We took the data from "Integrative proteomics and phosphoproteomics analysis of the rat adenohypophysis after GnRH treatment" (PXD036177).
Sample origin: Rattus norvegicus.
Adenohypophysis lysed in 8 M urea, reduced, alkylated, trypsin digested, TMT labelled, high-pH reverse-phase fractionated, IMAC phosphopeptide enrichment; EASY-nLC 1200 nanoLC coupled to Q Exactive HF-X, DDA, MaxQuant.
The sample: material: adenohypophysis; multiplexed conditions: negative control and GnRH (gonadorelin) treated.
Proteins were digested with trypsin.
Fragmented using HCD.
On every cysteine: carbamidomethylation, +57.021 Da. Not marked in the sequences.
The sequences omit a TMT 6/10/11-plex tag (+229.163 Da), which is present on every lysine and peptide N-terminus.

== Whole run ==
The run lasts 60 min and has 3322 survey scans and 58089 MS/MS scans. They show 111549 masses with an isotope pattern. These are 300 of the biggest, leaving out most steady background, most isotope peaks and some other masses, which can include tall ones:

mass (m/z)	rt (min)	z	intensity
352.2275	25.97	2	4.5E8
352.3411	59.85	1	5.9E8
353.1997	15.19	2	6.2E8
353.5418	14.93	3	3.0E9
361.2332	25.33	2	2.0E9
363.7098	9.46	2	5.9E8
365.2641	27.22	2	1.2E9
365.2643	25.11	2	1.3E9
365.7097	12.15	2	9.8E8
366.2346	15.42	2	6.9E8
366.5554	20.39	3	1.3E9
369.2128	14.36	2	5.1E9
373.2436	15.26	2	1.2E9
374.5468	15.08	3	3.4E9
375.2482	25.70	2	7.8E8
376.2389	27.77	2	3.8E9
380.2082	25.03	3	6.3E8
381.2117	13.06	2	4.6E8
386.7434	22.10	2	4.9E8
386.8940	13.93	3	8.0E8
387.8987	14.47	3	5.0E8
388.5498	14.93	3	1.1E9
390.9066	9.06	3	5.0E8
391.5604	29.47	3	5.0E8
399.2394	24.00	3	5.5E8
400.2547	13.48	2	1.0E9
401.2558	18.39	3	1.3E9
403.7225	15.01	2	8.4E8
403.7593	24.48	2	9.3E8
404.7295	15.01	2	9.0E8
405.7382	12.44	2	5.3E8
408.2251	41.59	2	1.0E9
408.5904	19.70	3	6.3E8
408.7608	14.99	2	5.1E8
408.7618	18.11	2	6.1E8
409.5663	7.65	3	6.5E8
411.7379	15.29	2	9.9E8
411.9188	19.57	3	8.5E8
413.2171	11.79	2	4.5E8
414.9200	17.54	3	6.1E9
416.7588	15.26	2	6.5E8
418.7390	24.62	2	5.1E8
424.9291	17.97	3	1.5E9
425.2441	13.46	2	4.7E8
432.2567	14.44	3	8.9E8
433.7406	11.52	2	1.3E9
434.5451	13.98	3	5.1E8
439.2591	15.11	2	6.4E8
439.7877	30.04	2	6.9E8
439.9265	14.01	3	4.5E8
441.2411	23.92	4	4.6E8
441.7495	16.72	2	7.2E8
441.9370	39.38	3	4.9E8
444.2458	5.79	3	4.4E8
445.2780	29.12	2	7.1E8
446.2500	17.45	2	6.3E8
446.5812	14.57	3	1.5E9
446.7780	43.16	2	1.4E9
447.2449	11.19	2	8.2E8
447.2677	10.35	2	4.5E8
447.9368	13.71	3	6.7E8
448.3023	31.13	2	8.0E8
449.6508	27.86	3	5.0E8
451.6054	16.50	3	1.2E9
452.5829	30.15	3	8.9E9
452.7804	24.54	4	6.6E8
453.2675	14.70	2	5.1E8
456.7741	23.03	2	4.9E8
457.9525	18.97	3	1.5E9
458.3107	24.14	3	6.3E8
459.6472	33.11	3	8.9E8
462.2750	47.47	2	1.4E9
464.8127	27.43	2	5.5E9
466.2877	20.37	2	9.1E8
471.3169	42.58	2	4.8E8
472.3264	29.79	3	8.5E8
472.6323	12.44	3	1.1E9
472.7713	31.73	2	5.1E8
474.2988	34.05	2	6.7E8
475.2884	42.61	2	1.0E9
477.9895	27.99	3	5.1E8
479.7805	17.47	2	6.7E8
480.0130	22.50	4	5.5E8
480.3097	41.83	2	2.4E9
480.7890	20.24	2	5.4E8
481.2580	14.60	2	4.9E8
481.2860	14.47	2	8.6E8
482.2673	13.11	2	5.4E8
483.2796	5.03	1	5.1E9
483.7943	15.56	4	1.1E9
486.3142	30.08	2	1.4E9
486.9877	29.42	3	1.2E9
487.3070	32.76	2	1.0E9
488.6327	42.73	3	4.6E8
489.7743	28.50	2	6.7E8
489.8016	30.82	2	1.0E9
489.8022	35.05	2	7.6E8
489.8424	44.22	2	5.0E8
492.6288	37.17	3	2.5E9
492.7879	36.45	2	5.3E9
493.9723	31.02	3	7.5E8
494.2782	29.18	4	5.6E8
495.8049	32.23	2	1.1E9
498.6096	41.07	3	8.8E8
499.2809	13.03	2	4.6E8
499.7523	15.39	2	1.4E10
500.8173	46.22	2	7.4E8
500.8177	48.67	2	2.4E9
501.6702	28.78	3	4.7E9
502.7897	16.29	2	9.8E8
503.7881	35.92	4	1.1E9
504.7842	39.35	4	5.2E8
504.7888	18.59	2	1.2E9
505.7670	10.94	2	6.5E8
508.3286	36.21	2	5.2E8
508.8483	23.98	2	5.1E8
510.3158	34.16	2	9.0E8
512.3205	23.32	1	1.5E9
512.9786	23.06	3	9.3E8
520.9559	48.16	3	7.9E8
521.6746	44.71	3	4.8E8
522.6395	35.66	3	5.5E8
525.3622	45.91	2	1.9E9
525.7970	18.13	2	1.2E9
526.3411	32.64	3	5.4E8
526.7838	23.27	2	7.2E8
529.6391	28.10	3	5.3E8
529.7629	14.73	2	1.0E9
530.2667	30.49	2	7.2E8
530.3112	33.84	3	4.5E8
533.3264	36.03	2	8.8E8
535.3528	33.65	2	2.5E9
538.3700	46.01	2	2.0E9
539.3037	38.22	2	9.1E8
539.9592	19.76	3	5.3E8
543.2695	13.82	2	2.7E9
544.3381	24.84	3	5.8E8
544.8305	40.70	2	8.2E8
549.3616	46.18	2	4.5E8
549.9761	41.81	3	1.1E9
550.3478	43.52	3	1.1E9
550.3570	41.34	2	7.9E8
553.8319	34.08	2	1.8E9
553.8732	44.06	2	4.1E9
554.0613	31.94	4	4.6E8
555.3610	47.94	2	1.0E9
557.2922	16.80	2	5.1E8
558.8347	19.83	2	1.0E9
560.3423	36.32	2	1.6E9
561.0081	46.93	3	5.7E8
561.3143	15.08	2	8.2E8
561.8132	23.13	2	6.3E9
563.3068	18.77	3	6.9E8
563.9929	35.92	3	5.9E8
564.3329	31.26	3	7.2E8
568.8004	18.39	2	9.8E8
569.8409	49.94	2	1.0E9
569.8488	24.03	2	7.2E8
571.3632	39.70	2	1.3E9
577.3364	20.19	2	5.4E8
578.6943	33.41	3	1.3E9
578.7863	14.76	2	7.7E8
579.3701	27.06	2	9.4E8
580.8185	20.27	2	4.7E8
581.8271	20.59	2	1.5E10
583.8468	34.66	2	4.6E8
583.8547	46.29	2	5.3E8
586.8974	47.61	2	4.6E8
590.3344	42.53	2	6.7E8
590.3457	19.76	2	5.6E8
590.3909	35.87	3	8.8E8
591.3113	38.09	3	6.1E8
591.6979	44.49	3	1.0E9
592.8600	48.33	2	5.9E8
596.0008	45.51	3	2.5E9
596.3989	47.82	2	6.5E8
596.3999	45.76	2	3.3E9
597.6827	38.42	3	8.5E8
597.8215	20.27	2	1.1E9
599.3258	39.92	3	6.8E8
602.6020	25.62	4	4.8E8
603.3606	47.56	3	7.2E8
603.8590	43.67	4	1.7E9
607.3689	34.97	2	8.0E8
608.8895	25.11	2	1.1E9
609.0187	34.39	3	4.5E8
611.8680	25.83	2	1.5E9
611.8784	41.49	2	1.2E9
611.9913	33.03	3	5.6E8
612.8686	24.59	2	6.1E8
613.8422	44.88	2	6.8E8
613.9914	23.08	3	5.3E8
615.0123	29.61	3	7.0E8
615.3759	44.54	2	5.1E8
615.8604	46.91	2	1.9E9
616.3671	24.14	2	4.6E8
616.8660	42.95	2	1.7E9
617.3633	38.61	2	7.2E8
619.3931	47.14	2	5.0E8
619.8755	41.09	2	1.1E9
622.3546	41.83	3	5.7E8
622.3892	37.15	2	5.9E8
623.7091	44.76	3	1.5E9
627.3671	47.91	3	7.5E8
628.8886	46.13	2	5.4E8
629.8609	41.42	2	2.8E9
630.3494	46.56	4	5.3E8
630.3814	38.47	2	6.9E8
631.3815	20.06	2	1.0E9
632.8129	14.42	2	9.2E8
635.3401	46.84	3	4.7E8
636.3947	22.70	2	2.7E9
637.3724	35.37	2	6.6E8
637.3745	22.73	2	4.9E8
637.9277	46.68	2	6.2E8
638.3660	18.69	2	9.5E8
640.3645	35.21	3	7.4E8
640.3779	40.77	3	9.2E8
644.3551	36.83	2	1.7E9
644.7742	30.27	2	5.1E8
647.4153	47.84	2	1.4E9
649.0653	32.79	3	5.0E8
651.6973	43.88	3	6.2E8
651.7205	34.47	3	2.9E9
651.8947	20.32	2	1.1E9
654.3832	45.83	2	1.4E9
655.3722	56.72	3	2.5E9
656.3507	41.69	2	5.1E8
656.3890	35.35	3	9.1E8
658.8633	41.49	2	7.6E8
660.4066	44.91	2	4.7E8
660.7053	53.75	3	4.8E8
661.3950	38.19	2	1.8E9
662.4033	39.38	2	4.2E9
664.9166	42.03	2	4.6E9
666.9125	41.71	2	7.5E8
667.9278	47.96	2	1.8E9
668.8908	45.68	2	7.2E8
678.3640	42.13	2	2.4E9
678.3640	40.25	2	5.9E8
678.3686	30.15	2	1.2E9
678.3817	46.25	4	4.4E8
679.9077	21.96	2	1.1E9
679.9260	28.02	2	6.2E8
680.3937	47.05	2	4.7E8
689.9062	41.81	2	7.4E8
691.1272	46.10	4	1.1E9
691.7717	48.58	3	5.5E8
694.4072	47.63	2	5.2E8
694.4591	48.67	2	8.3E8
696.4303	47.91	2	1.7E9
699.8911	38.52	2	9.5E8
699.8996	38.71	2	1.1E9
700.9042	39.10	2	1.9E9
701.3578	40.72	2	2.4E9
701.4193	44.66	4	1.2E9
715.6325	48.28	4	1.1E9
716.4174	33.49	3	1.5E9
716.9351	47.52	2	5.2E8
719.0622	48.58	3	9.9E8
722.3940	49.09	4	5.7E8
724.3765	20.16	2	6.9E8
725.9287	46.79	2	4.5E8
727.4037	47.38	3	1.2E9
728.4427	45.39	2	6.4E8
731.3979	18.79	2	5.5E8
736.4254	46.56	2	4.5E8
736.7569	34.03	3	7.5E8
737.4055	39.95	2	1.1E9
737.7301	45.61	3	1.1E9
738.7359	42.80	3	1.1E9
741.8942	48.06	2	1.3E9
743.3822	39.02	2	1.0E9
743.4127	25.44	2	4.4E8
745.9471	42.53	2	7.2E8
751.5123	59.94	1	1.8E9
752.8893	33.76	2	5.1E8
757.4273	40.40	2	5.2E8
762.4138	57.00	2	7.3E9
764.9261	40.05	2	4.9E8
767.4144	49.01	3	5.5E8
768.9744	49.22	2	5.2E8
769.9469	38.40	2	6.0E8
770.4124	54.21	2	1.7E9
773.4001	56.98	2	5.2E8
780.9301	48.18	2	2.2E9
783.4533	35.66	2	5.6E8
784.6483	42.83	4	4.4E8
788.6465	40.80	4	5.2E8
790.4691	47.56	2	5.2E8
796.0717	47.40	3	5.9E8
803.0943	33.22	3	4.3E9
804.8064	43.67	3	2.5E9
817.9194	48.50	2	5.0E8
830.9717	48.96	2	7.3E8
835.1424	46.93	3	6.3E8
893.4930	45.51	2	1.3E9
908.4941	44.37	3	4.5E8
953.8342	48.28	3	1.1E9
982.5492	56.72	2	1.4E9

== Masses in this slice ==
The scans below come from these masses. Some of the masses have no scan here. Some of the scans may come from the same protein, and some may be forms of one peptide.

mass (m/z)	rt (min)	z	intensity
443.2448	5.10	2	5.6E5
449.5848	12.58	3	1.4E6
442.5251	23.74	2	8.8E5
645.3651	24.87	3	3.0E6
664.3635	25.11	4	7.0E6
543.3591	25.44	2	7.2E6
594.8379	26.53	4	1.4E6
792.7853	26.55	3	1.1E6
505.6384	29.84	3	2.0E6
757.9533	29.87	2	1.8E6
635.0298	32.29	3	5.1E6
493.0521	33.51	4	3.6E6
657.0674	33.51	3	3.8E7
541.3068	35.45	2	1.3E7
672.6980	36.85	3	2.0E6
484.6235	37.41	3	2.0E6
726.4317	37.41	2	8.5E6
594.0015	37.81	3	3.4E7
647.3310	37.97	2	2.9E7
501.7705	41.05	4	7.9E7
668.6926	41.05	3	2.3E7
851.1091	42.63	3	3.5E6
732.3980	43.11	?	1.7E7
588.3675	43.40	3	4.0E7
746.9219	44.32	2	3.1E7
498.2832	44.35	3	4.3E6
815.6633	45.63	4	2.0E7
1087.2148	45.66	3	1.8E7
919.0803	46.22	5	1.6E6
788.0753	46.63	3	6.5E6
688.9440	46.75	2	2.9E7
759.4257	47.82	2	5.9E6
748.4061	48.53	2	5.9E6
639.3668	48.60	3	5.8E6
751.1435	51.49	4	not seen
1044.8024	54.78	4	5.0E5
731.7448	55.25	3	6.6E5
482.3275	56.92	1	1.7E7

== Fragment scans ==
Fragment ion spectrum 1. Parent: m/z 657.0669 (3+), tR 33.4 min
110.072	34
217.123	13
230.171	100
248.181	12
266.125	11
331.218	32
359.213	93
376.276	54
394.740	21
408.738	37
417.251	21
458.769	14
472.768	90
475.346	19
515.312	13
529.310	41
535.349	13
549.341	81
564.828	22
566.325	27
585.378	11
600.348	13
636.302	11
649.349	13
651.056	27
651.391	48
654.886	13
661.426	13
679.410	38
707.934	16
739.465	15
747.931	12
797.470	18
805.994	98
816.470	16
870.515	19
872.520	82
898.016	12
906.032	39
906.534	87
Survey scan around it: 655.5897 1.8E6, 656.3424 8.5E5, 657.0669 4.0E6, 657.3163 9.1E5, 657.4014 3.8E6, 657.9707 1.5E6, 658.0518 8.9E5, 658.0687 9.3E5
Possible sequences:
  EPVNAKPNWVK | 0.99
Protein: NADH dehydrogenase [ubiquinone] 1 subunit C1, mitochondrial (Ndufc1, A6JV65)
Fragment ions: 376.276 -> y1 | 475.346 -> y2 | 661.426 -> y3 | 331.218 -> y3++ | 872.520 -> y5 | 707.934 -> y8++ | 805.994 -> y10++ | 359.213 -> b1 | 549.341 -> b6++ | 654.886 -> b8++ | 747.931 -> b9++ | 797.470 -> b10++ | 651.391 -> prec-NH3+++ | 739.465 -> internal PVNAK | 230.171 -> tag ion

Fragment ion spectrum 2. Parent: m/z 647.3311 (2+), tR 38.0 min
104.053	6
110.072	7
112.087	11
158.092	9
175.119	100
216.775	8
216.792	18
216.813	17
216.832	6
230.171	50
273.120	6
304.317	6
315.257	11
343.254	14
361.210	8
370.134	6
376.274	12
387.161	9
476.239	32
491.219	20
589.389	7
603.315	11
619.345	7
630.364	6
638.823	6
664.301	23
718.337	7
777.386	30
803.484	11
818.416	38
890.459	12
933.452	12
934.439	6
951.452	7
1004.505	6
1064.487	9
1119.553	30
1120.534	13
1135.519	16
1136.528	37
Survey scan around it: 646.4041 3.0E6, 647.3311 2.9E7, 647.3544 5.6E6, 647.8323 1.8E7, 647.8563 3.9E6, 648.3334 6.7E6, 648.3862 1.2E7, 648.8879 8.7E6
Possible sequences:
  MN[Deamidated]GMLLNDR | 0.99
Protein: Polyadenylate-binding protein 1 (Pabpc1, Q9EPH8)
Fragment ions: 175.119 -> y1 | 630.364 -> y5 | 818.416 -> y7 | 933.452 -> y8 | 361.210 -> b1 | 476.239 -> b2 | 664.301 -> b4 | 777.386 -> b5 | 890.459 -> b6 | 1004.505 -> b7 | 1119.553 -> b8 | 158.092 -> y1-NH3 | 273.120 -> y2-NH3 | 387.161 -> y3-NH3 | 638.823 -> prec-NH3++ | 104.053 -> M immonium | 112.087 -> R-NH3 immonium | 230.171 -> tag ion

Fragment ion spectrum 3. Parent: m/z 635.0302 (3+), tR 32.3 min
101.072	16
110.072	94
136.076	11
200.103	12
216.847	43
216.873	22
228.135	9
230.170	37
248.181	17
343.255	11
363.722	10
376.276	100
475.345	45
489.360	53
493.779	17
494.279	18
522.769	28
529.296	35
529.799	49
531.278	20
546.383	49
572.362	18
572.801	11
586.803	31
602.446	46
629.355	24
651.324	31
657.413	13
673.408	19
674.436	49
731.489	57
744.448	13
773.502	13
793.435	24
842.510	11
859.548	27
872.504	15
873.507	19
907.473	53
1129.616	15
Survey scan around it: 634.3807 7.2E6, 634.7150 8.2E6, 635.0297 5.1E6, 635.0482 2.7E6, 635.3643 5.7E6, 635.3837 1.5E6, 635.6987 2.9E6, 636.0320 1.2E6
Possible sequences:
  LYASENHQEILK | 0.99
Protein: Signal peptide, CUB and EGF-like domain-containing protein 1 (Scube1, F1M987)
Fragment ions: 376.276 -> y1 | 489.360 -> y2 | 602.446 -> y3 | 731.489 -> y4 | 859.548 -> y5 | 343.255 -> b1 | 793.435 -> b5 | 907.473 -> b6 | 522.769 -> b7++ | 586.803 -> b8++ | 651.324 -> b9++ | 842.510 -> y5-NH3 | 629.355 -> prec-NH3+++ | 101.072 -> Q immonium | 110.072 -> H immonium | 136.076 -> Y immonium | 230.170 -> tag ion
Further peaks fit a co-eluting peptide: QTITAQNAAVQAVK (3+, m/z 634.38): 475.345 -> y2 | 546.383 -> y3 | 572.362 -> b3 | 673.408 -> b4 | 744.448 -> b5 | 872.504 -> b6

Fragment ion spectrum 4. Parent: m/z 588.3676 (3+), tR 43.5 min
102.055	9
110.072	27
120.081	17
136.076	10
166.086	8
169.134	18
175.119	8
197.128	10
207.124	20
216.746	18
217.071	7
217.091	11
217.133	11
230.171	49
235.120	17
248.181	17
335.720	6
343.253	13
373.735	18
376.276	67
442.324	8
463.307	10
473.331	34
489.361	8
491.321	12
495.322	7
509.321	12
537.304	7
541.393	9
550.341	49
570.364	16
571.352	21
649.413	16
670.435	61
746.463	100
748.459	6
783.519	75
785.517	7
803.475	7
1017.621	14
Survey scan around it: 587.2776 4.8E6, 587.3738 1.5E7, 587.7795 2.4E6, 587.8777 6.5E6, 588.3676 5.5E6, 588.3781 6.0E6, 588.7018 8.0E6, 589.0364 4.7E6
Possible sequences:
  LVVELPHPVSSK | 0.99
Protein: 15-oxoprostaglandin 13-reductase (Ptgr3, D4A264)
Fragment ions: 376.276 -> y1 | 463.307 -> y2 | 550.341 -> y3 | 649.413 -> y4 | 746.463 -> y5 | 373.735 -> y5++ | 343.253 -> b1 | 442.324 -> b2 | 541.393 -> b3 | 670.435 -> b4 | 783.519 -> b5 | 1017.621 -> b7 | 509.321 -> b7++ | 169.134 -> internal PV-CO | 197.128 -> internal PV | 207.124 -> internal PH-CO | 235.120 -> internal PH | 102.055 -> E immonium | 110.072 -> H immonium | 230.171 -> tag ion

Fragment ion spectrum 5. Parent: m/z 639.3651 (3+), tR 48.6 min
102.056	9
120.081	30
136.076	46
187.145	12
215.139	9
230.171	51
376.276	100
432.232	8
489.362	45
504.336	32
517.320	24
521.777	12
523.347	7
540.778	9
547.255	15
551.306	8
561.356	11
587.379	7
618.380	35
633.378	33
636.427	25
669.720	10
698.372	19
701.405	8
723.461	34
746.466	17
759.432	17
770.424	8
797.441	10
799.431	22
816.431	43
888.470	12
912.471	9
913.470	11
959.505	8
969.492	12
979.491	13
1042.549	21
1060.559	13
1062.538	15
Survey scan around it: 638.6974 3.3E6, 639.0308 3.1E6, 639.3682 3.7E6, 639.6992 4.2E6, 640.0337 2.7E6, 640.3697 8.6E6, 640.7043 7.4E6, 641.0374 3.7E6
Possible sequences:
  VSTPSDYTLSFLK | 0.99
Protein: Menin (Men1, Q9WVR8)
Fragment ions: 376.276 -> y1 | 489.362 -> y2 | 636.427 -> y3 | 723.461 -> y4 | 517.320 -> b3 | 701.405 -> b5 | 816.431 -> b6 | 979.491 -> b7 | 1062.538 -> b8-H2O | 187.145 -> internal TL-CO | 215.139 -> internal TL | 120.081 -> F immonium | 136.076 -> Y immonium | 230.171 -> tag ion

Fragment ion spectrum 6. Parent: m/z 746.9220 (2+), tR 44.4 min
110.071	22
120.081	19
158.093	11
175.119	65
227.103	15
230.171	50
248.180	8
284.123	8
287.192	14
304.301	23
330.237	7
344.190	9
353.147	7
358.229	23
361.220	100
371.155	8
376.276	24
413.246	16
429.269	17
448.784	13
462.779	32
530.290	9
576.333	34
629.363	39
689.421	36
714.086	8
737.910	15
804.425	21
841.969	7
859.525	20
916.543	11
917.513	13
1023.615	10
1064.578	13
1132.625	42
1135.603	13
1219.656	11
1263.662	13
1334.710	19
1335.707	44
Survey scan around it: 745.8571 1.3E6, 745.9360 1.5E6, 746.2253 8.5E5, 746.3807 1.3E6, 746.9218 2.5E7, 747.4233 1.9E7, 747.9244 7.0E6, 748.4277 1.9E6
Possible sequences:
  GAAFLGLGTDSVR | 0.99
Protein: Cysteine sulfinic acid decarboxylase (Csad, Q64611)
Fragment ions: 175.119 -> y1 | 361.220 -> y3 | 804.425 -> y8 | 917.513 -> y9 | 1064.578 -> y10 | 1135.603 -> y11 | 287.192 -> b1 | 358.229 -> b2 | 429.269 -> b3 | 576.333 -> b4 | 689.421 -> b5 | 859.525 -> b7 | 916.543 -> b8 | 1132.625 -> b10 | 1219.656 -> b11 | 158.093 -> y1-NH3 | 344.190 -> y3-NH3 | 330.237 -> a2 | 737.910 -> prec-H2O++ | 120.081 -> F immonium | 230.171 -> tag ion

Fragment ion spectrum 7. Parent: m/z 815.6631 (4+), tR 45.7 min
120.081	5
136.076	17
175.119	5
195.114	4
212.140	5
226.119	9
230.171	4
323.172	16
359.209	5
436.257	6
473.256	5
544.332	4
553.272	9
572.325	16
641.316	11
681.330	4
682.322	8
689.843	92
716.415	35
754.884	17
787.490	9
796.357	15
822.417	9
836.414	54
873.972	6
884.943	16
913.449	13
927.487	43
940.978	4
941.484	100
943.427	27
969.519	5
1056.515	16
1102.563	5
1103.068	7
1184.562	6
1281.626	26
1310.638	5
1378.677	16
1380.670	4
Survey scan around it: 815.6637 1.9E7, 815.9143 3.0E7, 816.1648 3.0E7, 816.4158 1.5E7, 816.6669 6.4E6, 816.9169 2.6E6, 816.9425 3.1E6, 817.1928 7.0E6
Possible sequences:
  ENVPEDSRPPTGYPLPPQIFNESQYR | 0.99
Protein: SH3 domain-binding glutamic acid-rich-like protein 1 (Sh3bgrl, A0A8I6GHH3)
Fragment ions: 175.119 -> y1 | 553.272 -> y4 | 682.322 -> y5 | 796.357 -> y6 | 943.427 -> y7 | 1056.515 -> y8 | 1184.562 -> y9 | 1281.626 -> y10 | 641.316 -> y10++ | 1378.677 -> y11 | 689.843 -> y11++ | 473.256 -> b2 | 572.325 -> b3 | 913.449 -> b6 | 754.884 -> b12++ | 836.414 -> b13++ | 884.943 -> b14++ | 941.484 -> b15++ | 1102.563 -> b18++ | 681.330 -> y11-NH3++ | 544.332 -> a3 | 195.114 -> internal PP | 226.119 -> internal PQ | 323.172 -> internal PPQ | 436.257 -> internal LPPQ | 120.081 -> F immonium | 136.076 -> Y immonium | 230.171 -> tag ion | 1103.068 -> b18++ 13C

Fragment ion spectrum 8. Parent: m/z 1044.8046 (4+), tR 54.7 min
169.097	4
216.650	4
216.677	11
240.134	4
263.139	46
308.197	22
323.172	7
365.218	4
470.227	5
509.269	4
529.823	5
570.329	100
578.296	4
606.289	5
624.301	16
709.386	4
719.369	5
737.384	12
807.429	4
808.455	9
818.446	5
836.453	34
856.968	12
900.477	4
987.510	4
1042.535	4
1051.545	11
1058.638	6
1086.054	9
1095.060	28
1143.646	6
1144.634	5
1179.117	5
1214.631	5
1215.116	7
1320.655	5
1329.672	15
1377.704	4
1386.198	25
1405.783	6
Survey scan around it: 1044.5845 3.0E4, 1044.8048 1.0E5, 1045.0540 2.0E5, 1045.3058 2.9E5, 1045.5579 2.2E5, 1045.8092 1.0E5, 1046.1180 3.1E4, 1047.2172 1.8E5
Possible sequences:
  SQQQKPEEEAVSSSQSPAATEIPGPLGSDLVPPLPF | 0.90
Protein: Reticulon-1 (Rtn1, Q64548)
Fragment ions: 263.139 -> y2 | 570.329 -> y5 | 1405.783 -> y14 | 1058.638 -> b5 | 529.823 -> b5++ | 807.429 -> b10++ | 856.968 -> b11++ | 900.477 -> b12++ | 987.510 -> b14++ | 1051.545 -> b15++ | 1095.060 -> b16++ | 1179.117 -> b18++ | 1214.631 -> b19++ | 1329.672 -> b21++ | 1386.198 -> b22++ | 1042.535 -> b15-H2O++ | 1086.054 -> b16-H2O++ | 1320.655 -> b21-H2O++ | 1377.704 -> b22-NH3++ | 169.097 -> internal PA | 240.134 -> internal PAA | 308.197 -> internal PPL | 365.218 -> internal IPGP | 470.227 -> internal PAATE | 509.269 -> internal PGPLGS

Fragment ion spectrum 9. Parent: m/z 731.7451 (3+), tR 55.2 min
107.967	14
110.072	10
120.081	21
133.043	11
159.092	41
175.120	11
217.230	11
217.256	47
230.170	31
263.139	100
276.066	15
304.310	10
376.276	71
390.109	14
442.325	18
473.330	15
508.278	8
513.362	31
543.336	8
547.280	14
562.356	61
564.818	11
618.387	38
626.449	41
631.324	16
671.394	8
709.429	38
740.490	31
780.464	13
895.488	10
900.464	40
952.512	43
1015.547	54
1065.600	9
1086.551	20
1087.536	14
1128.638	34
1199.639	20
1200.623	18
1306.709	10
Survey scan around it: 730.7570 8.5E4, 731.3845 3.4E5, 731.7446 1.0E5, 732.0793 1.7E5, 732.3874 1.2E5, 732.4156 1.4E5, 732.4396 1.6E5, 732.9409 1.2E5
Possible sequences:
  LVALNCDLIGDAFWK | 0.99
Protein: Probable tRNA(His) guanylyltransferase (Thg1l, Q5M965)
Fragment ions: 376.276 -> y1 | 562.356 -> y2 | 709.429 -> y3 | 780.464 -> y4 | 895.488 -> y5 | 952.512 -> y6 | 1065.600 -> y7 | 442.325 -> b2 | 513.362 -> b3 | 626.449 -> b4 | 740.490 -> b5 | 1015.547 -> b7 | 1128.638 -> b8 | 276.066 -> internal CD | 390.109 -> internal NCD | 120.081 -> F immonium | 133.043 -> C(cam) immonium | 159.092 -> W immonium | 230.170 -> tag ion

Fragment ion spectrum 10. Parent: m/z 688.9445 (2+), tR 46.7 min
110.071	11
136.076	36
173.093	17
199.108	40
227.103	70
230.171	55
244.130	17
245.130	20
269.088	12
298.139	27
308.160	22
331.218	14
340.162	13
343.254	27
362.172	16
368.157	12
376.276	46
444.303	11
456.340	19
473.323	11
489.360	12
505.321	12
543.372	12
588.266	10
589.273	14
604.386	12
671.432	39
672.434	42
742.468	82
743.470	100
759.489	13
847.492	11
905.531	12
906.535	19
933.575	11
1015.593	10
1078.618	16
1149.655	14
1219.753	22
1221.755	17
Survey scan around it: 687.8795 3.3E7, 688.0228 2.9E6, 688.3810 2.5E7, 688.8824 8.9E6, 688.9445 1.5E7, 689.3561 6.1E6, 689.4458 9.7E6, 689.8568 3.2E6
Possible sequences:
  TLTTLLEK | 0.90
Protein: Exocyst complex component 8 (Exoc8, O54924)
Fragment ions: 376.276 -> y1 | 505.321 -> y2 | 933.575 -> y6 | 331.218 -> b1 | 444.303 -> b2 | 759.489 -> b5 | 230.171 -> tag ion

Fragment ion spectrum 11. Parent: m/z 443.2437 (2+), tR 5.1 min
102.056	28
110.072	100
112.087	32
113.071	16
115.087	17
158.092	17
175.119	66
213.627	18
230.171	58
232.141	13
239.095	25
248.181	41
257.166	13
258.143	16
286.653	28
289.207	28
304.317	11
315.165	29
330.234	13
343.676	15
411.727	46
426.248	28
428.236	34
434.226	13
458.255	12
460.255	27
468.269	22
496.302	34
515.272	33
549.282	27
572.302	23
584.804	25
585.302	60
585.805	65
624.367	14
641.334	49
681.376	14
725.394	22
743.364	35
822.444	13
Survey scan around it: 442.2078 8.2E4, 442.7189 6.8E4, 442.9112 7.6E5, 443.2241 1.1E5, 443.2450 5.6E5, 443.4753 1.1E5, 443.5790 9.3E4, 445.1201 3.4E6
Possible sequences: no peptide assigned

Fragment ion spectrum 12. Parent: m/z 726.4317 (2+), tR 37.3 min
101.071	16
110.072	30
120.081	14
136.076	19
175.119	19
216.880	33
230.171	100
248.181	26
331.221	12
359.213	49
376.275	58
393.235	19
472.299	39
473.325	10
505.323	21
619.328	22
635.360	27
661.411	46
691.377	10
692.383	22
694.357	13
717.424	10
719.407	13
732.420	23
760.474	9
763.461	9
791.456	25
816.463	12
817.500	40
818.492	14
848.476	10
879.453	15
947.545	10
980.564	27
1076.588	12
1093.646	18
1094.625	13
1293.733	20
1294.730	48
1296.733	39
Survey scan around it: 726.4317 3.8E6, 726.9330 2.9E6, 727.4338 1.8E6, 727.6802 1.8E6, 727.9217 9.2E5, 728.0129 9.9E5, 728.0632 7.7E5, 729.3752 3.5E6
Possible sequences:
  ELYGVGVEK | 0.99
Protein: Replication factor C subunit 3 (Rfc3, F7F7G0)
Fragment ions: 376.275 -> y1 | 505.323 -> y2 | 661.411 -> y4 | 760.474 -> y5 | 817.500 -> y6 | 980.564 -> y7 | 1093.646 -> y8 | 359.213 -> b1 | 472.299 -> b2 | 635.360 -> b3 | 692.383 -> b4 | 791.456 -> b5 | 848.476 -> b6 | 947.545 -> b7 | 1076.588 -> b8 | 331.221 -> a1 | 763.461 -> a5 | 717.424 -> prec-H2O++ | 136.076 -> Y immonium | 230.171 -> tag ion

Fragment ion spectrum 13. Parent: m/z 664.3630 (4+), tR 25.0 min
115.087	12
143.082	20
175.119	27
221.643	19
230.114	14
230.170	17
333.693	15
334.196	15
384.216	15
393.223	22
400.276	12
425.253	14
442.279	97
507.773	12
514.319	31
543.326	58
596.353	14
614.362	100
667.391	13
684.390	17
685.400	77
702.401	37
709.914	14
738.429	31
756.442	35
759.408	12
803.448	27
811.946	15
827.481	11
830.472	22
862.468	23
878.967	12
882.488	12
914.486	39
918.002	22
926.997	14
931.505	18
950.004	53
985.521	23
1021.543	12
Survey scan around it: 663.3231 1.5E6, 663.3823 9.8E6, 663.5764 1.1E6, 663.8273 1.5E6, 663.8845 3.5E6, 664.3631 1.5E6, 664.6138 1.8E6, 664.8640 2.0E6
Possible sequences:
  VANTSTQTMGPR[Methyl]PAAAATAATPAVR | 0.30
  something else | 0.70
Protein: Polyadenylate-binding protein 1 (Pabpc1, Q9EPH8), if the peptide is right
Fragment ions: 175.119 -> y1 | 442.279 -> y4 | 221.643 -> y4++ | 543.326 -> y5 | 614.362 -> y6 | 685.400 -> y7 | 811.946 -> y17++ | 862.468 -> y18++ | 400.276 -> b2 | 514.319 -> b3 | 702.401 -> b5 | 803.448 -> b6 | 931.505 -> b7 | 985.521 -> b18++ | 425.253 -> y4-NH3 | 596.353 -> y6-H2O | 667.391 -> y7-H2O | 334.196 -> y7-H2O++ | 684.390 -> b5-H2O | 914.486 -> b7-NH3 | 115.087 -> internal AA-CO | 143.082 -> internal AA | 230.114 -> internal TQ | 230.170 -> tag ion

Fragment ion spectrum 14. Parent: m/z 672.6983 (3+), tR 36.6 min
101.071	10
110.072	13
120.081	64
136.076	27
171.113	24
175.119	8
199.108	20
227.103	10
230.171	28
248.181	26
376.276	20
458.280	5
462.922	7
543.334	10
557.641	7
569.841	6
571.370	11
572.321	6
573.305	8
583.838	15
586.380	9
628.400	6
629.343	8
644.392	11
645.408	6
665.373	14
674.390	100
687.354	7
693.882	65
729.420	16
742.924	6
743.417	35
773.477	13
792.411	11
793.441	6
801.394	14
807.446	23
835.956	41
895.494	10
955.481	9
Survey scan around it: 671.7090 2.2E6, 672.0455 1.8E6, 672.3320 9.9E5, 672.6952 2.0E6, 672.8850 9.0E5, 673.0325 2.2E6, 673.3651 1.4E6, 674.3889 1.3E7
Possible sequences:
  DINDNPPTFPATQK | 0.90
Protein: Cadherin-related neuronal receptor 9 (Pcdha9, Q767I3)
Fragment ions: 376.276 -> y1 | 773.477 -> y5 | 665.373 -> y10++ | 458.280 -> b2 | 572.321 -> b3 | 687.354 -> b4 | 801.394 -> b5 | 101.071 -> Q immonium | 120.081 -> F immonium | 230.171 -> tag ion

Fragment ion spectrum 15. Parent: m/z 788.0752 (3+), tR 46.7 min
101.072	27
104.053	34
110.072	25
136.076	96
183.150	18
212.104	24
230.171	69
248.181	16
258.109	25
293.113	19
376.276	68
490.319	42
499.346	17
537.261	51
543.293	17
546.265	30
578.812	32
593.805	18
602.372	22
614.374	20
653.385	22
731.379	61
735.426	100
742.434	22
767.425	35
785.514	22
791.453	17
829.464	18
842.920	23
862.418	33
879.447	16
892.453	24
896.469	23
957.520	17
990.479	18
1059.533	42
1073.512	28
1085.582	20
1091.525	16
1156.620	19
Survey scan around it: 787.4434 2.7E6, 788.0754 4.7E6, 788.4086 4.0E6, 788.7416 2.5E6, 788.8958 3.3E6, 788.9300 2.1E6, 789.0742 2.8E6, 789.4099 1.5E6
Possible sequences:
  ALDSDMQTLVYENYNK | 0.99
Protein: Vacuolar protein sorting-associated protein 51 homolog (Vps51, A6HZC7)
Fragment ions: 376.276 -> y1 | 490.319 -> y2 | 653.385 -> y3 | 767.425 -> y4 | 896.469 -> y5 | 1059.533 -> y6 | 731.379 -> b5 | 862.418 -> b6 | 990.479 -> b7 | 1091.525 -> b8 | 879.447 -> y5-NH3 | 1073.512 -> b8-H2O | 293.113 -> internal YE | 101.072 -> Q immonium | 104.053 -> M immonium | 136.076 -> Y immonium | 230.171 -> tag ion

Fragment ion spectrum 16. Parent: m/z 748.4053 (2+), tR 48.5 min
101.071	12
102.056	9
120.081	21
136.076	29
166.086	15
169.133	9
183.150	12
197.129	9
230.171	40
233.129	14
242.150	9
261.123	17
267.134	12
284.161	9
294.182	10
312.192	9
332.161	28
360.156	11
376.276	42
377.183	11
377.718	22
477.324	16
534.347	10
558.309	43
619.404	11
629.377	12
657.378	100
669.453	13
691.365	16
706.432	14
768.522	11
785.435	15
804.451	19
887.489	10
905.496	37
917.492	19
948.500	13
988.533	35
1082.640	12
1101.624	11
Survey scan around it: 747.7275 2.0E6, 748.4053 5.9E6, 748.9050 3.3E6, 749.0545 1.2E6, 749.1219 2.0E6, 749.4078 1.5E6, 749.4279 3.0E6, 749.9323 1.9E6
Possible sequences: no peptide assigned

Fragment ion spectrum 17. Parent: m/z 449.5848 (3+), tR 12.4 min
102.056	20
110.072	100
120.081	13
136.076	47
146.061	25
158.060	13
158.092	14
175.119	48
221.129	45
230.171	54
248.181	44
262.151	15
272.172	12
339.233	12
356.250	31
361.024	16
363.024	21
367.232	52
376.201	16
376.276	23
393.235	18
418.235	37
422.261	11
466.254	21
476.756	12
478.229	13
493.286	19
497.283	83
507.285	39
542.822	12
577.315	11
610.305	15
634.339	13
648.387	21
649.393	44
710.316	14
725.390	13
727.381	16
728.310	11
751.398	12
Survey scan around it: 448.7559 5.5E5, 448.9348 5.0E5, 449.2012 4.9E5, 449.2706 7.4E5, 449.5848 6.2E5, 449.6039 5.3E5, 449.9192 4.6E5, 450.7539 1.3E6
Possible sequences:
  HPGTEVPQPR | 0.99
Protein: Zinc finger FYVE domain-containing protein (Zfyve9, A6JYW0)
Fragment ions: 175.119 -> y1 | 272.172 -> y2 | 497.283 -> y4 | 725.390 -> y6 | 367.232 -> b1 | 751.398 -> b5 | 376.201 -> b5++ | 158.092 -> y1-NH3 | 339.233 -> a1 | 102.056 -> E immonium | 110.072 -> H immonium | 230.171 -> tag ion
Further peaks fit a co-eluting peptide: AFEGTGSPHGR (3+, m/z 448.90): 466.254 -> y4 | 577.315 -> b3 | 610.305 -> y6 | 634.339 -> b4

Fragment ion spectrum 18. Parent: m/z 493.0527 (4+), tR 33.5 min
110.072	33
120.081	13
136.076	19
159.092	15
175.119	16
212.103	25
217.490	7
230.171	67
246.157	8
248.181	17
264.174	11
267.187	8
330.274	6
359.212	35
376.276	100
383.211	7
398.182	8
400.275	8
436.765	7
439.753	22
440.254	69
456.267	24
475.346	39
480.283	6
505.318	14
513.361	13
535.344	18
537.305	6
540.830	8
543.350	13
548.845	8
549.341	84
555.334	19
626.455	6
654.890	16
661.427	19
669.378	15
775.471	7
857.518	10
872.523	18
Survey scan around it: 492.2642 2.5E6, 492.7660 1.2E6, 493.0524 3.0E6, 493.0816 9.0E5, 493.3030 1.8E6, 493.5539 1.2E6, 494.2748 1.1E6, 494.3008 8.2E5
Same neutral mass as scan 1, at another charge and at about the same time. The peaks in common include that scan's b1, b6++, b8++, y1, y2, y3 and y5.
Possible sequences:
  EPVNAKPNWVK | 0.99
Protein: NADH dehydrogenase [ubiquinone] 1 subunit C1, mitochondrial (Ndufc1, A6JV65)
Fragment ions: 376.276 -> y1 | 475.346 -> y2 | 661.427 -> y3 | 775.471 -> y4 | 872.523 -> y5 | 436.765 -> y5++ | 505.318 -> y9+++ | 359.212 -> b1 | 456.267 -> b2 | 555.334 -> b3 | 669.378 -> b4 | 549.341 -> b6++ | 654.890 -> b8++ | 540.830 -> b6-NH3++ | 212.103 -> internal PN | 398.182 -> internal PNW | 543.350 -> internal NAK | 159.092 -> W immonium | 230.171 -> tag ion

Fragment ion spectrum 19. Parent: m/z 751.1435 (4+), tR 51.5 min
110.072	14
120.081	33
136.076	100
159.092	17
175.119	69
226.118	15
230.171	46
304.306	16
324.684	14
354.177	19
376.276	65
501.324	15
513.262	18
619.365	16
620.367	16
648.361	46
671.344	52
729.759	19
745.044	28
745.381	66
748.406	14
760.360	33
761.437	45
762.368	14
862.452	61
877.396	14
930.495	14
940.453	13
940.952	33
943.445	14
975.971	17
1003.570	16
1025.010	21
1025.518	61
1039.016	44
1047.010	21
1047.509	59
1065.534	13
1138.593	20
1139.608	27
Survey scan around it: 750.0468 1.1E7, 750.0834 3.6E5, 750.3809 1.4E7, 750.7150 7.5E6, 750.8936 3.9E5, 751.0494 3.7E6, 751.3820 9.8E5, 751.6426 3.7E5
Possible sequences:
  ITGM[Oxidation]LLEIDNSELLHM[Oxidation]LESPESLR | 0.90
Protein: Polyadenylate-binding protein 1 (Pabpc1, Q9EPH8)
Fragment ions: 175.119 -> y1 | 930.495 -> y8 | 943.445 -> y16++ | 501.324 -> b3 | 648.361 -> b4 | 761.437 -> b5 | 1003.570 -> b7 | 671.344 -> y6-NH3 | 620.367 -> a4 | 110.072 -> H immonium | 230.171 -> tag ion

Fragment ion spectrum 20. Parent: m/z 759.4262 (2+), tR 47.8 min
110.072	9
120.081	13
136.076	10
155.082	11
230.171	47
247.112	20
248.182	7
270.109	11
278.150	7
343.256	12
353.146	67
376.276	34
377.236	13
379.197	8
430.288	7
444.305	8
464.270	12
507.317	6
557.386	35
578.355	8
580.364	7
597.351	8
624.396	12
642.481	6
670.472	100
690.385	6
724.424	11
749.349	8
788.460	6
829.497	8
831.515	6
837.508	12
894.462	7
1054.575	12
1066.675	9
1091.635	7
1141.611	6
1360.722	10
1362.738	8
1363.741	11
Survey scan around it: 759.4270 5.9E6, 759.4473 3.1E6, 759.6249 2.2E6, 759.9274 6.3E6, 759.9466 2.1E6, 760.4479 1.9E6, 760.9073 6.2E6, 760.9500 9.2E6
Possible sequences:
  FSPFADTFK | 0.99
Protein: CRK SH3-binding GNRP (Rapgef1, F1M8L9)
Fragment ions: 376.276 -> y1 | 624.396 -> y3 | 1054.575 -> y7 | 1141.611 -> y8 | 377.236 -> b1 | 464.270 -> b2 | 894.462 -> b6 | 690.385 -> b4-H2O | 120.081 -> F immonium | 230.171 -> tag ion

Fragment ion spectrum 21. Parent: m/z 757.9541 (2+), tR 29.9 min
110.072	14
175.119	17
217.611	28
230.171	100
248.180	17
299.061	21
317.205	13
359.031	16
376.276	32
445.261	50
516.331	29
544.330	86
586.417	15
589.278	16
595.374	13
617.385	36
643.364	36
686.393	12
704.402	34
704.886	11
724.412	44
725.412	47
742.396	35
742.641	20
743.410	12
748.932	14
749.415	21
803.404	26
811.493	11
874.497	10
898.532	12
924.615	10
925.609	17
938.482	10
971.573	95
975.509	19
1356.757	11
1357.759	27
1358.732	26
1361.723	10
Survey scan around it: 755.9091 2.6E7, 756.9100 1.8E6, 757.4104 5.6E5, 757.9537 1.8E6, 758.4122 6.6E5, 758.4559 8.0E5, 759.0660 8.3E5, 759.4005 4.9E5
Possible sequences:
  SQVPGLSPSGK | 0.99
Protein: Hydroxyacid-oxoacid transhydrogenase, mitochondrial (Adhfe1, Q4QQW3)
Fragment ions: 376.276 -> y1 | 617.385 -> y4 | 704.402 -> y5 | 971.573 -> y8 | 317.205 -> b1 | 445.261 -> b2 | 544.330 -> b3 | 811.493 -> b6 | 898.532 -> b7 | 686.393 -> y5-H2O | 516.331 -> a3 | 748.932 -> prec-H2O++ | 230.171 -> tag ion

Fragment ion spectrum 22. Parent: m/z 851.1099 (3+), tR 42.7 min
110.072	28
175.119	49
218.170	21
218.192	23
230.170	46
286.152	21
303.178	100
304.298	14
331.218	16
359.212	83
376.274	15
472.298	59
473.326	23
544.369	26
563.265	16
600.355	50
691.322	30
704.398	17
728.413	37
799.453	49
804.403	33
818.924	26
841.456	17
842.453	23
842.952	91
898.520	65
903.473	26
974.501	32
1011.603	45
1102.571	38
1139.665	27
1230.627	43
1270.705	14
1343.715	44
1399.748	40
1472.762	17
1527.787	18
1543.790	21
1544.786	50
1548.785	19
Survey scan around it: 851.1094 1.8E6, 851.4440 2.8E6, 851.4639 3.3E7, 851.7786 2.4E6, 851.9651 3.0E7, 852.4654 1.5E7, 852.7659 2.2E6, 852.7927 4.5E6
Possible sequences:
  GPEGFTTHLETTFTGDGTPK | 0.40
  something else | 0.60
Protein: Nitric oxide synthase 1 (Nos1, P29476), if the peptide is right
Fragment ions: 376.274 -> y1 | 473.326 -> y2 | 728.413 -> y5-H2O | 110.072 -> H immonium | 230.170 -> tag ion

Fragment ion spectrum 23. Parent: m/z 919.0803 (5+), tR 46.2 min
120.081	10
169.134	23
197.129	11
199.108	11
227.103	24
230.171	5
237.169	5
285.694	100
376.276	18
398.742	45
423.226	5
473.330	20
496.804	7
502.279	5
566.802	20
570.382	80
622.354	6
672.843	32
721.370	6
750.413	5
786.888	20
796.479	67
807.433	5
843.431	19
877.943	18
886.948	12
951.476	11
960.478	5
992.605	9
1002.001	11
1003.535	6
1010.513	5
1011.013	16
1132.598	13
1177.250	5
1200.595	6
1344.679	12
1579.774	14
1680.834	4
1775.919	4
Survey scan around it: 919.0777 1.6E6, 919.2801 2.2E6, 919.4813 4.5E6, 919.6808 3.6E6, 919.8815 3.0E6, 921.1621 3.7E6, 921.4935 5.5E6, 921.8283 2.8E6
Possible sequences:
  APSHQGPVEPDPMLSFTPVTLQSRPEPSSGDGAPVPEPPK | 0.90
Protein: a variant or close relative of Reticulon-1 (Rtn1, Q64548)
Fragment ions: 376.276 -> y1 | 473.330 -> y2 | 237.169 -> y2++ | 570.382 -> y3 | 285.694 -> y3++ | 796.479 -> y5 | 398.742 -> y5++ | 992.605 -> y7 | 496.804 -> y7++ | 622.354 -> b4 | 750.413 -> b5 | 807.433 -> b6 | 502.279 -> b8++ | 1132.598 -> b9 | 566.802 -> b9++ | 1344.679 -> b11 | 672.843 -> b11++ | 721.370 -> b12++ | 786.888 -> b13++ | 843.431 -> b14++ | 886.948 -> b15++ | 960.478 -> b16++ | 1011.013 -> b17++ | 1200.595 -> b33+++ | 877.943 -> b15-H2O++ | 951.476 -> b16-H2O++ | 1002.001 -> b17-H2O++ | 169.134 -> internal PV-CO | 197.129 -> internal PV | 199.108 -> internal TP | 227.103 -> internal EP | 423.226 -> internal PVEP | 120.081 -> F immonium | 230.171 -> tag ion

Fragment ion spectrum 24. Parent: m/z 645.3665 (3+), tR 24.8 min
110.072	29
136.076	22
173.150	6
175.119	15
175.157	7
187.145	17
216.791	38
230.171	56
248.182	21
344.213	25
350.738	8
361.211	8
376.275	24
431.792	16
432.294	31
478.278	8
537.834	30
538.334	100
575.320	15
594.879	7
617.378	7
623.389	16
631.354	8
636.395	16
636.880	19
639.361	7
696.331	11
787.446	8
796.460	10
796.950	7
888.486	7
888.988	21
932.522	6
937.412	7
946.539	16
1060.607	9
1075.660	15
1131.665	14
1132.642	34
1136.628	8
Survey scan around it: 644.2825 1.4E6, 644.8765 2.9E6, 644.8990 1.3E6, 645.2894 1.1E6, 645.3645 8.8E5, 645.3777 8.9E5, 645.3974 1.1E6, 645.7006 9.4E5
Possible sequences:
  MITTSGPTSEKPAR | 0.60
  something else | 0.40
Protein: Mitogen-activated protein kinase kinase kinase 7 (Map3k7, P0C8E4), if the peptide is right
Fragment ions: 175.119 -> y1 | 350.738 -> y4++ | 787.446 -> y13++ | 361.211 -> b1 | 639.361 -> prec-H2O+++ | 230.171 -> tag ion

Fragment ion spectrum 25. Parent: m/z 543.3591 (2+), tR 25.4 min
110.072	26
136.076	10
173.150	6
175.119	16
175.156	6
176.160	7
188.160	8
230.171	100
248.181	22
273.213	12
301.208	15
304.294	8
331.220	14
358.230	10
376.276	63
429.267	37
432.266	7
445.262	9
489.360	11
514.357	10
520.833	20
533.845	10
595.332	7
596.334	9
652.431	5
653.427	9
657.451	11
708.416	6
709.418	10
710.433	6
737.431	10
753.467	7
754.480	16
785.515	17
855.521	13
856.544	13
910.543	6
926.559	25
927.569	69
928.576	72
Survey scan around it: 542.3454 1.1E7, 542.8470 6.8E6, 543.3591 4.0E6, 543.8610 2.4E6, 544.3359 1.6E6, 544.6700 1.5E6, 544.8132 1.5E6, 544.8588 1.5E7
Possible sequences:
  AGALPAK | 0.90
Protein: 15-oxoprostaglandin 13-reductase (Ptgr3, D4A264)
Fragment ions: 376.276 -> y1 | 657.451 -> y4 | 785.515 -> y6 | 301.208 -> b1 | 358.230 -> b2 | 429.267 -> b3 | 273.213 -> a1 | 230.171 -> tag ion

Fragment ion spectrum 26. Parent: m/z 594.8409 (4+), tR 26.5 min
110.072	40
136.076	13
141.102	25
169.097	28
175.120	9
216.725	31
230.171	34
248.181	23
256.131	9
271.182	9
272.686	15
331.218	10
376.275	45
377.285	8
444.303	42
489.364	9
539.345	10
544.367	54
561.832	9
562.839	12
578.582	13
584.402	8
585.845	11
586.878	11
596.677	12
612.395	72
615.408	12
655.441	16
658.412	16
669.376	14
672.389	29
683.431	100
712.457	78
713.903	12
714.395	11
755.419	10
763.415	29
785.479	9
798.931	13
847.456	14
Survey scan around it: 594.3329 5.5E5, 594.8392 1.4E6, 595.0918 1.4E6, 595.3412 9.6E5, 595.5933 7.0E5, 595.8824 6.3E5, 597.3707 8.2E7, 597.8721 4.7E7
Possible sequences:
  TLPAAPASTNTTATHPAPAK | 0.99
Protein: Phosphatase and actin regulator 4 (Phactr4, A0A8I6AQY6)
Fragment ions: 376.275 -> y1 | 544.367 -> y3 | 272.686 -> y3++ | 615.408 -> y4 | 712.457 -> y5 | 561.832 -> y9++ | 669.376 -> y11++ | 763.415 -> y13++ | 798.931 -> y14++ | 847.456 -> y15++ | 331.218 -> b1 | 444.303 -> b2 | 612.395 -> b4 | 683.431 -> b5 | 584.402 -> a4 | 141.102 -> internal PA-CO | 169.097 -> internal PA | 256.131 -> internal PAS | 110.072 -> H immonium | 230.171 -> tag ion

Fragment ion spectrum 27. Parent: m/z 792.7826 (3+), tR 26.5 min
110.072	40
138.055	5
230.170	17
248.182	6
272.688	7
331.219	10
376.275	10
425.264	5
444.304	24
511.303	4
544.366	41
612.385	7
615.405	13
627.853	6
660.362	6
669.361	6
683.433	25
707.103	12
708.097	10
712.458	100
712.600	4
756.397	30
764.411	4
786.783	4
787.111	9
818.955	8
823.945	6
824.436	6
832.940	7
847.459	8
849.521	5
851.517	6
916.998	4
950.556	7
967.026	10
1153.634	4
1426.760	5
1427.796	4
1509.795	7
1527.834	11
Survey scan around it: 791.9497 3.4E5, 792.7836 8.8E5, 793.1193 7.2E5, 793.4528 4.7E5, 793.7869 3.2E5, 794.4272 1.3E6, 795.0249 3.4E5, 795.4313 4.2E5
Same neutral mass as scan 26, at another charge and at about the same time. Shared peaks include scan 26's b5, y1, y3, y3++, y4, y5, y11++ and y15++.
Possible sequences:
  TLPAAPASTNTTATHPAPAK | 0.99
Protein: Phosphatase and actin regulator 4 (Phactr4, A0A8I6AQY6)
Fragment ions: 376.275 -> y1 | 544.366 -> y3 | 272.688 -> y3++ | 615.405 -> y4 | 712.458 -> y5 | 849.521 -> y6 | 425.264 -> y6++ | 950.556 -> y7 | 511.303 -> y8++ | 669.361 -> y11++ | 847.459 -> y15++ | 967.026 -> y18++ | 331.219 -> b1 | 444.304 -> b2 | 612.385 -> b4 | 683.433 -> b5 | 851.517 -> b7 | 1153.634 -> b10 | 1426.760 -> b13 | 1527.834 -> b14 | 832.940 -> b15++ | 916.998 -> b17++ | 660.362 -> y11-H2O++ | 1509.795 -> b14-H2O | 823.945 -> b15-H2O++ | 824.436 -> b15-NH3++ | 786.783 -> prec-H2O+++ | 787.111 -> prec-NH3+++ | 110.072 -> H immonium | 230.170 -> tag ion

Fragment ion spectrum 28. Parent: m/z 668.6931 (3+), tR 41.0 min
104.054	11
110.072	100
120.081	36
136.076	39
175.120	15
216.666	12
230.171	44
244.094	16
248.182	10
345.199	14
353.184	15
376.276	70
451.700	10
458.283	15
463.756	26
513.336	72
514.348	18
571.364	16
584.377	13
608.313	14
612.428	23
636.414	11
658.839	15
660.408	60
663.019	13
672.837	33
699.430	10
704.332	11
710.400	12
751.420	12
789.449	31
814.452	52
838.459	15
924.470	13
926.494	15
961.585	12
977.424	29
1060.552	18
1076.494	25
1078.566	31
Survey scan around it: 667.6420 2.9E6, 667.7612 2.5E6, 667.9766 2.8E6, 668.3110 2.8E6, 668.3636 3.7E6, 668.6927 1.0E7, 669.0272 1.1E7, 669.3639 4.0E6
Possible sequences:
  DILQDYTHEFHK | 0.99
Protein: Golgi SNAP receptor complex member 1 (Gosr1, Q62931)
Fragment ions: 376.276 -> y1 | 513.336 -> y2 | 660.408 -> y3 | 789.449 -> y4 | 926.494 -> y5 | 463.756 -> y5++ | 345.199 -> b1 | 458.283 -> b2 | 571.364 -> b3 | 699.430 -> b4 | 814.452 -> b5 | 1078.566 -> b7 | 608.313 -> b8++ | 672.837 -> b9++ | 1060.552 -> b7-H2O | 663.019 -> prec-NH3+++ | 244.094 -> internal QD | 110.072 -> H immonium | 120.081 -> F immonium | 136.076 -> Y immonium | 230.171 -> tag ion

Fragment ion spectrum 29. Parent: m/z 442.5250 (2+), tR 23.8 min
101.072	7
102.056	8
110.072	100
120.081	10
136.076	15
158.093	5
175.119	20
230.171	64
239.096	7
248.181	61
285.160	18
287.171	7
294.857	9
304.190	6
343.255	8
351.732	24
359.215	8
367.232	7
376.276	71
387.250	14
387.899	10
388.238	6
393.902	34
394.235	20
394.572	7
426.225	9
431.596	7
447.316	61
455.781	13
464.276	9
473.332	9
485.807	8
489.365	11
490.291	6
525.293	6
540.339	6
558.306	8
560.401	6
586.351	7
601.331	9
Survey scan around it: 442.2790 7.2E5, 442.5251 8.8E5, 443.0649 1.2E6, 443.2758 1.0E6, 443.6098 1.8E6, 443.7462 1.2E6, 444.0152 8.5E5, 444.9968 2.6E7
Possible sequences: unknown

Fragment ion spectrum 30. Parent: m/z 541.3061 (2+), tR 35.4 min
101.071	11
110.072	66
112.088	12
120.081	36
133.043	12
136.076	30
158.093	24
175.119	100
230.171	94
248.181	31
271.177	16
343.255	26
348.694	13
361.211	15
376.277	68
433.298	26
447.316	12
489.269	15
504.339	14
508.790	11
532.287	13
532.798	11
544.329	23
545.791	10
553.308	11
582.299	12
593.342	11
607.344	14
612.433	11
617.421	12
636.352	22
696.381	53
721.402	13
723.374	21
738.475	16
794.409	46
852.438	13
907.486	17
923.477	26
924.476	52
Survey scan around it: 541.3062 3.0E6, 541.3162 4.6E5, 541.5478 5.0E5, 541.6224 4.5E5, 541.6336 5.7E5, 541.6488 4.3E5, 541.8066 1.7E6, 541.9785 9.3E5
Possible sequences:
  MQFSALR | 0.98
Protein: Alpha-mannosidase (Man2b1, F7FG85)
Fragment ions: 175.119 -> y1 | 593.342 -> y5 | 721.402 -> y6 | 361.211 -> b1 | 489.269 -> b2 | 723.374 -> b4 | 794.409 -> b5 | 907.486 -> b6 | 158.093 -> y1-NH3 | 271.177 -> y2-NH3 | 532.798 -> prec-NH3++ | 101.071 -> Q immonium | 112.088 -> R-NH3 immonium | 120.081 -> F immonium | 230.171 -> tag ion

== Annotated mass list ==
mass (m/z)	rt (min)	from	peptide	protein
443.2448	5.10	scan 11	no label	-
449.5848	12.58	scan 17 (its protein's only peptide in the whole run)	HPGTEVPQPR	Zfyve9 (rests on one peptide)
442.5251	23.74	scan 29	no label	-
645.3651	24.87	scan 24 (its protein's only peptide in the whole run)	MITTSGPTSEKPAR (uncertain)	Map3k7, if the peptide is right (rests on one peptide)
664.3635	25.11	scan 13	VANTSTQTMGPR[Methyl]PAAAATAATPAVR (only a guess)	Pabpc1, if the peptide is right
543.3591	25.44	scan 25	AGALPAK	Ptgr3
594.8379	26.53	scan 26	TLPAAPASTNTTATHPAPAK	Phactr4
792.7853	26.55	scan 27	TLPAAPASTNTTATHPAPAK	Phactr4
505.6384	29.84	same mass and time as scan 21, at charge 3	SQVPGLSPSGK	Adhfe1
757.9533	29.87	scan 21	SQVPGLSPSGK	Adhfe1
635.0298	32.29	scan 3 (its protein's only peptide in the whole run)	LYASENHQEILK	Scube1 (rests on one peptide)
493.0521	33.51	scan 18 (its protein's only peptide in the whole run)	EPVNAKPNWVK	Ndufc1 (rests on one peptide)
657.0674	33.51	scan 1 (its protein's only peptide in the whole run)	EPVNAKPNWVK	Ndufc1 (rests on one peptide)
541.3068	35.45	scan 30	MQFSALR	Man2b1
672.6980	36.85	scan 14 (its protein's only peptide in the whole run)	DINDNPPTFPATQK	Pcdha9 (rests on one peptide)
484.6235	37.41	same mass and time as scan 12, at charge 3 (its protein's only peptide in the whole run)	ELYGVGVEK	Rfc3 (rests on one peptide)
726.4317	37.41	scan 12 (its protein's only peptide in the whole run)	ELYGVGVEK	Rfc3 (rests on one peptide)
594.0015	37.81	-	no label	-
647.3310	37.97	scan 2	MN[Deamidated]GMLLNDR	Pabpc1
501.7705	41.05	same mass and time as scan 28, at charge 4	DILQDYTHEFHK	Gosr1
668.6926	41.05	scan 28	DILQDYTHEFHK	Gosr1
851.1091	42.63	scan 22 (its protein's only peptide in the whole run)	GPEGFTTHLETTFTGDGTPK (only a guess)	Nos1, if the peptide is right (rests on one peptide)
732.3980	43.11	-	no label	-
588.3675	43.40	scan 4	LVVELPHPVSSK	Ptgr3
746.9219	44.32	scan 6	GAAFLGLGTDSVR	Csad
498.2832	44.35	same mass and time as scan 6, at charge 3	GAAFLGLGTDSVR	Csad
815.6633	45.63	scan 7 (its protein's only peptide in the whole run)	ENVPEDSRPPTGYPLPPQIFNESQYR	Sh3bgrl (rests on one peptide)
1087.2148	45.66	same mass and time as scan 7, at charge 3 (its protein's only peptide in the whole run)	ENVPEDSRPPTGYPLPPQIFNESQYR	Sh3bgrl (rests on one peptide)
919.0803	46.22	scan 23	APSHQGPVEPDPMLSFTPVTLQSRPEPSSGDGAPVPEPPK	a variant or close relative of Rtn1
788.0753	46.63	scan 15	ALDSDMQTLVYENYNK	Vps51
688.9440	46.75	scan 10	TLTTLLEK	Exoc8
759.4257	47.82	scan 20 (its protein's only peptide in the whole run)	FSPFADTFK	Rapgef1 (rests on one peptide)
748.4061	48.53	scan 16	no label	-
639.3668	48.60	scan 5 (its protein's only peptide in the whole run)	VSTPSDYTLSFLK	Men1 (rests on one peptide)
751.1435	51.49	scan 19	ITGM[Oxidation]LLEIDNSELLHM[Oxidation]LESPESLR	Pabpc1
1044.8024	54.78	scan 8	SQQQKPEEEAVSSSQSPAATEIPGPLGSDLVPPLPF	Rtn1
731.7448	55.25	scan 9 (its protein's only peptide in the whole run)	LVALNCDLIGDAFWK	Thg1l (rests on one peptide)
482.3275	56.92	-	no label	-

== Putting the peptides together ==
- Scans 2 and 19: 2 peptides of Polyadenylate-binding protein 1 (Pabpc1, Q9EPH8). These scans cover residues 158-166 and 581-604 of its 636 residues. Scan 13 may belong here too.
- Scans 4 and 25: 2 peptides of 15-oxoprostaglandin 13-reductase (Ptgr3, D4A264). These scans cover residues 286-292 and 365-376 of its 377 residues.
- Scans 8 and 23: 2 peptides of Reticulon-1 (Rtn1, Q64548) or of its close relatives.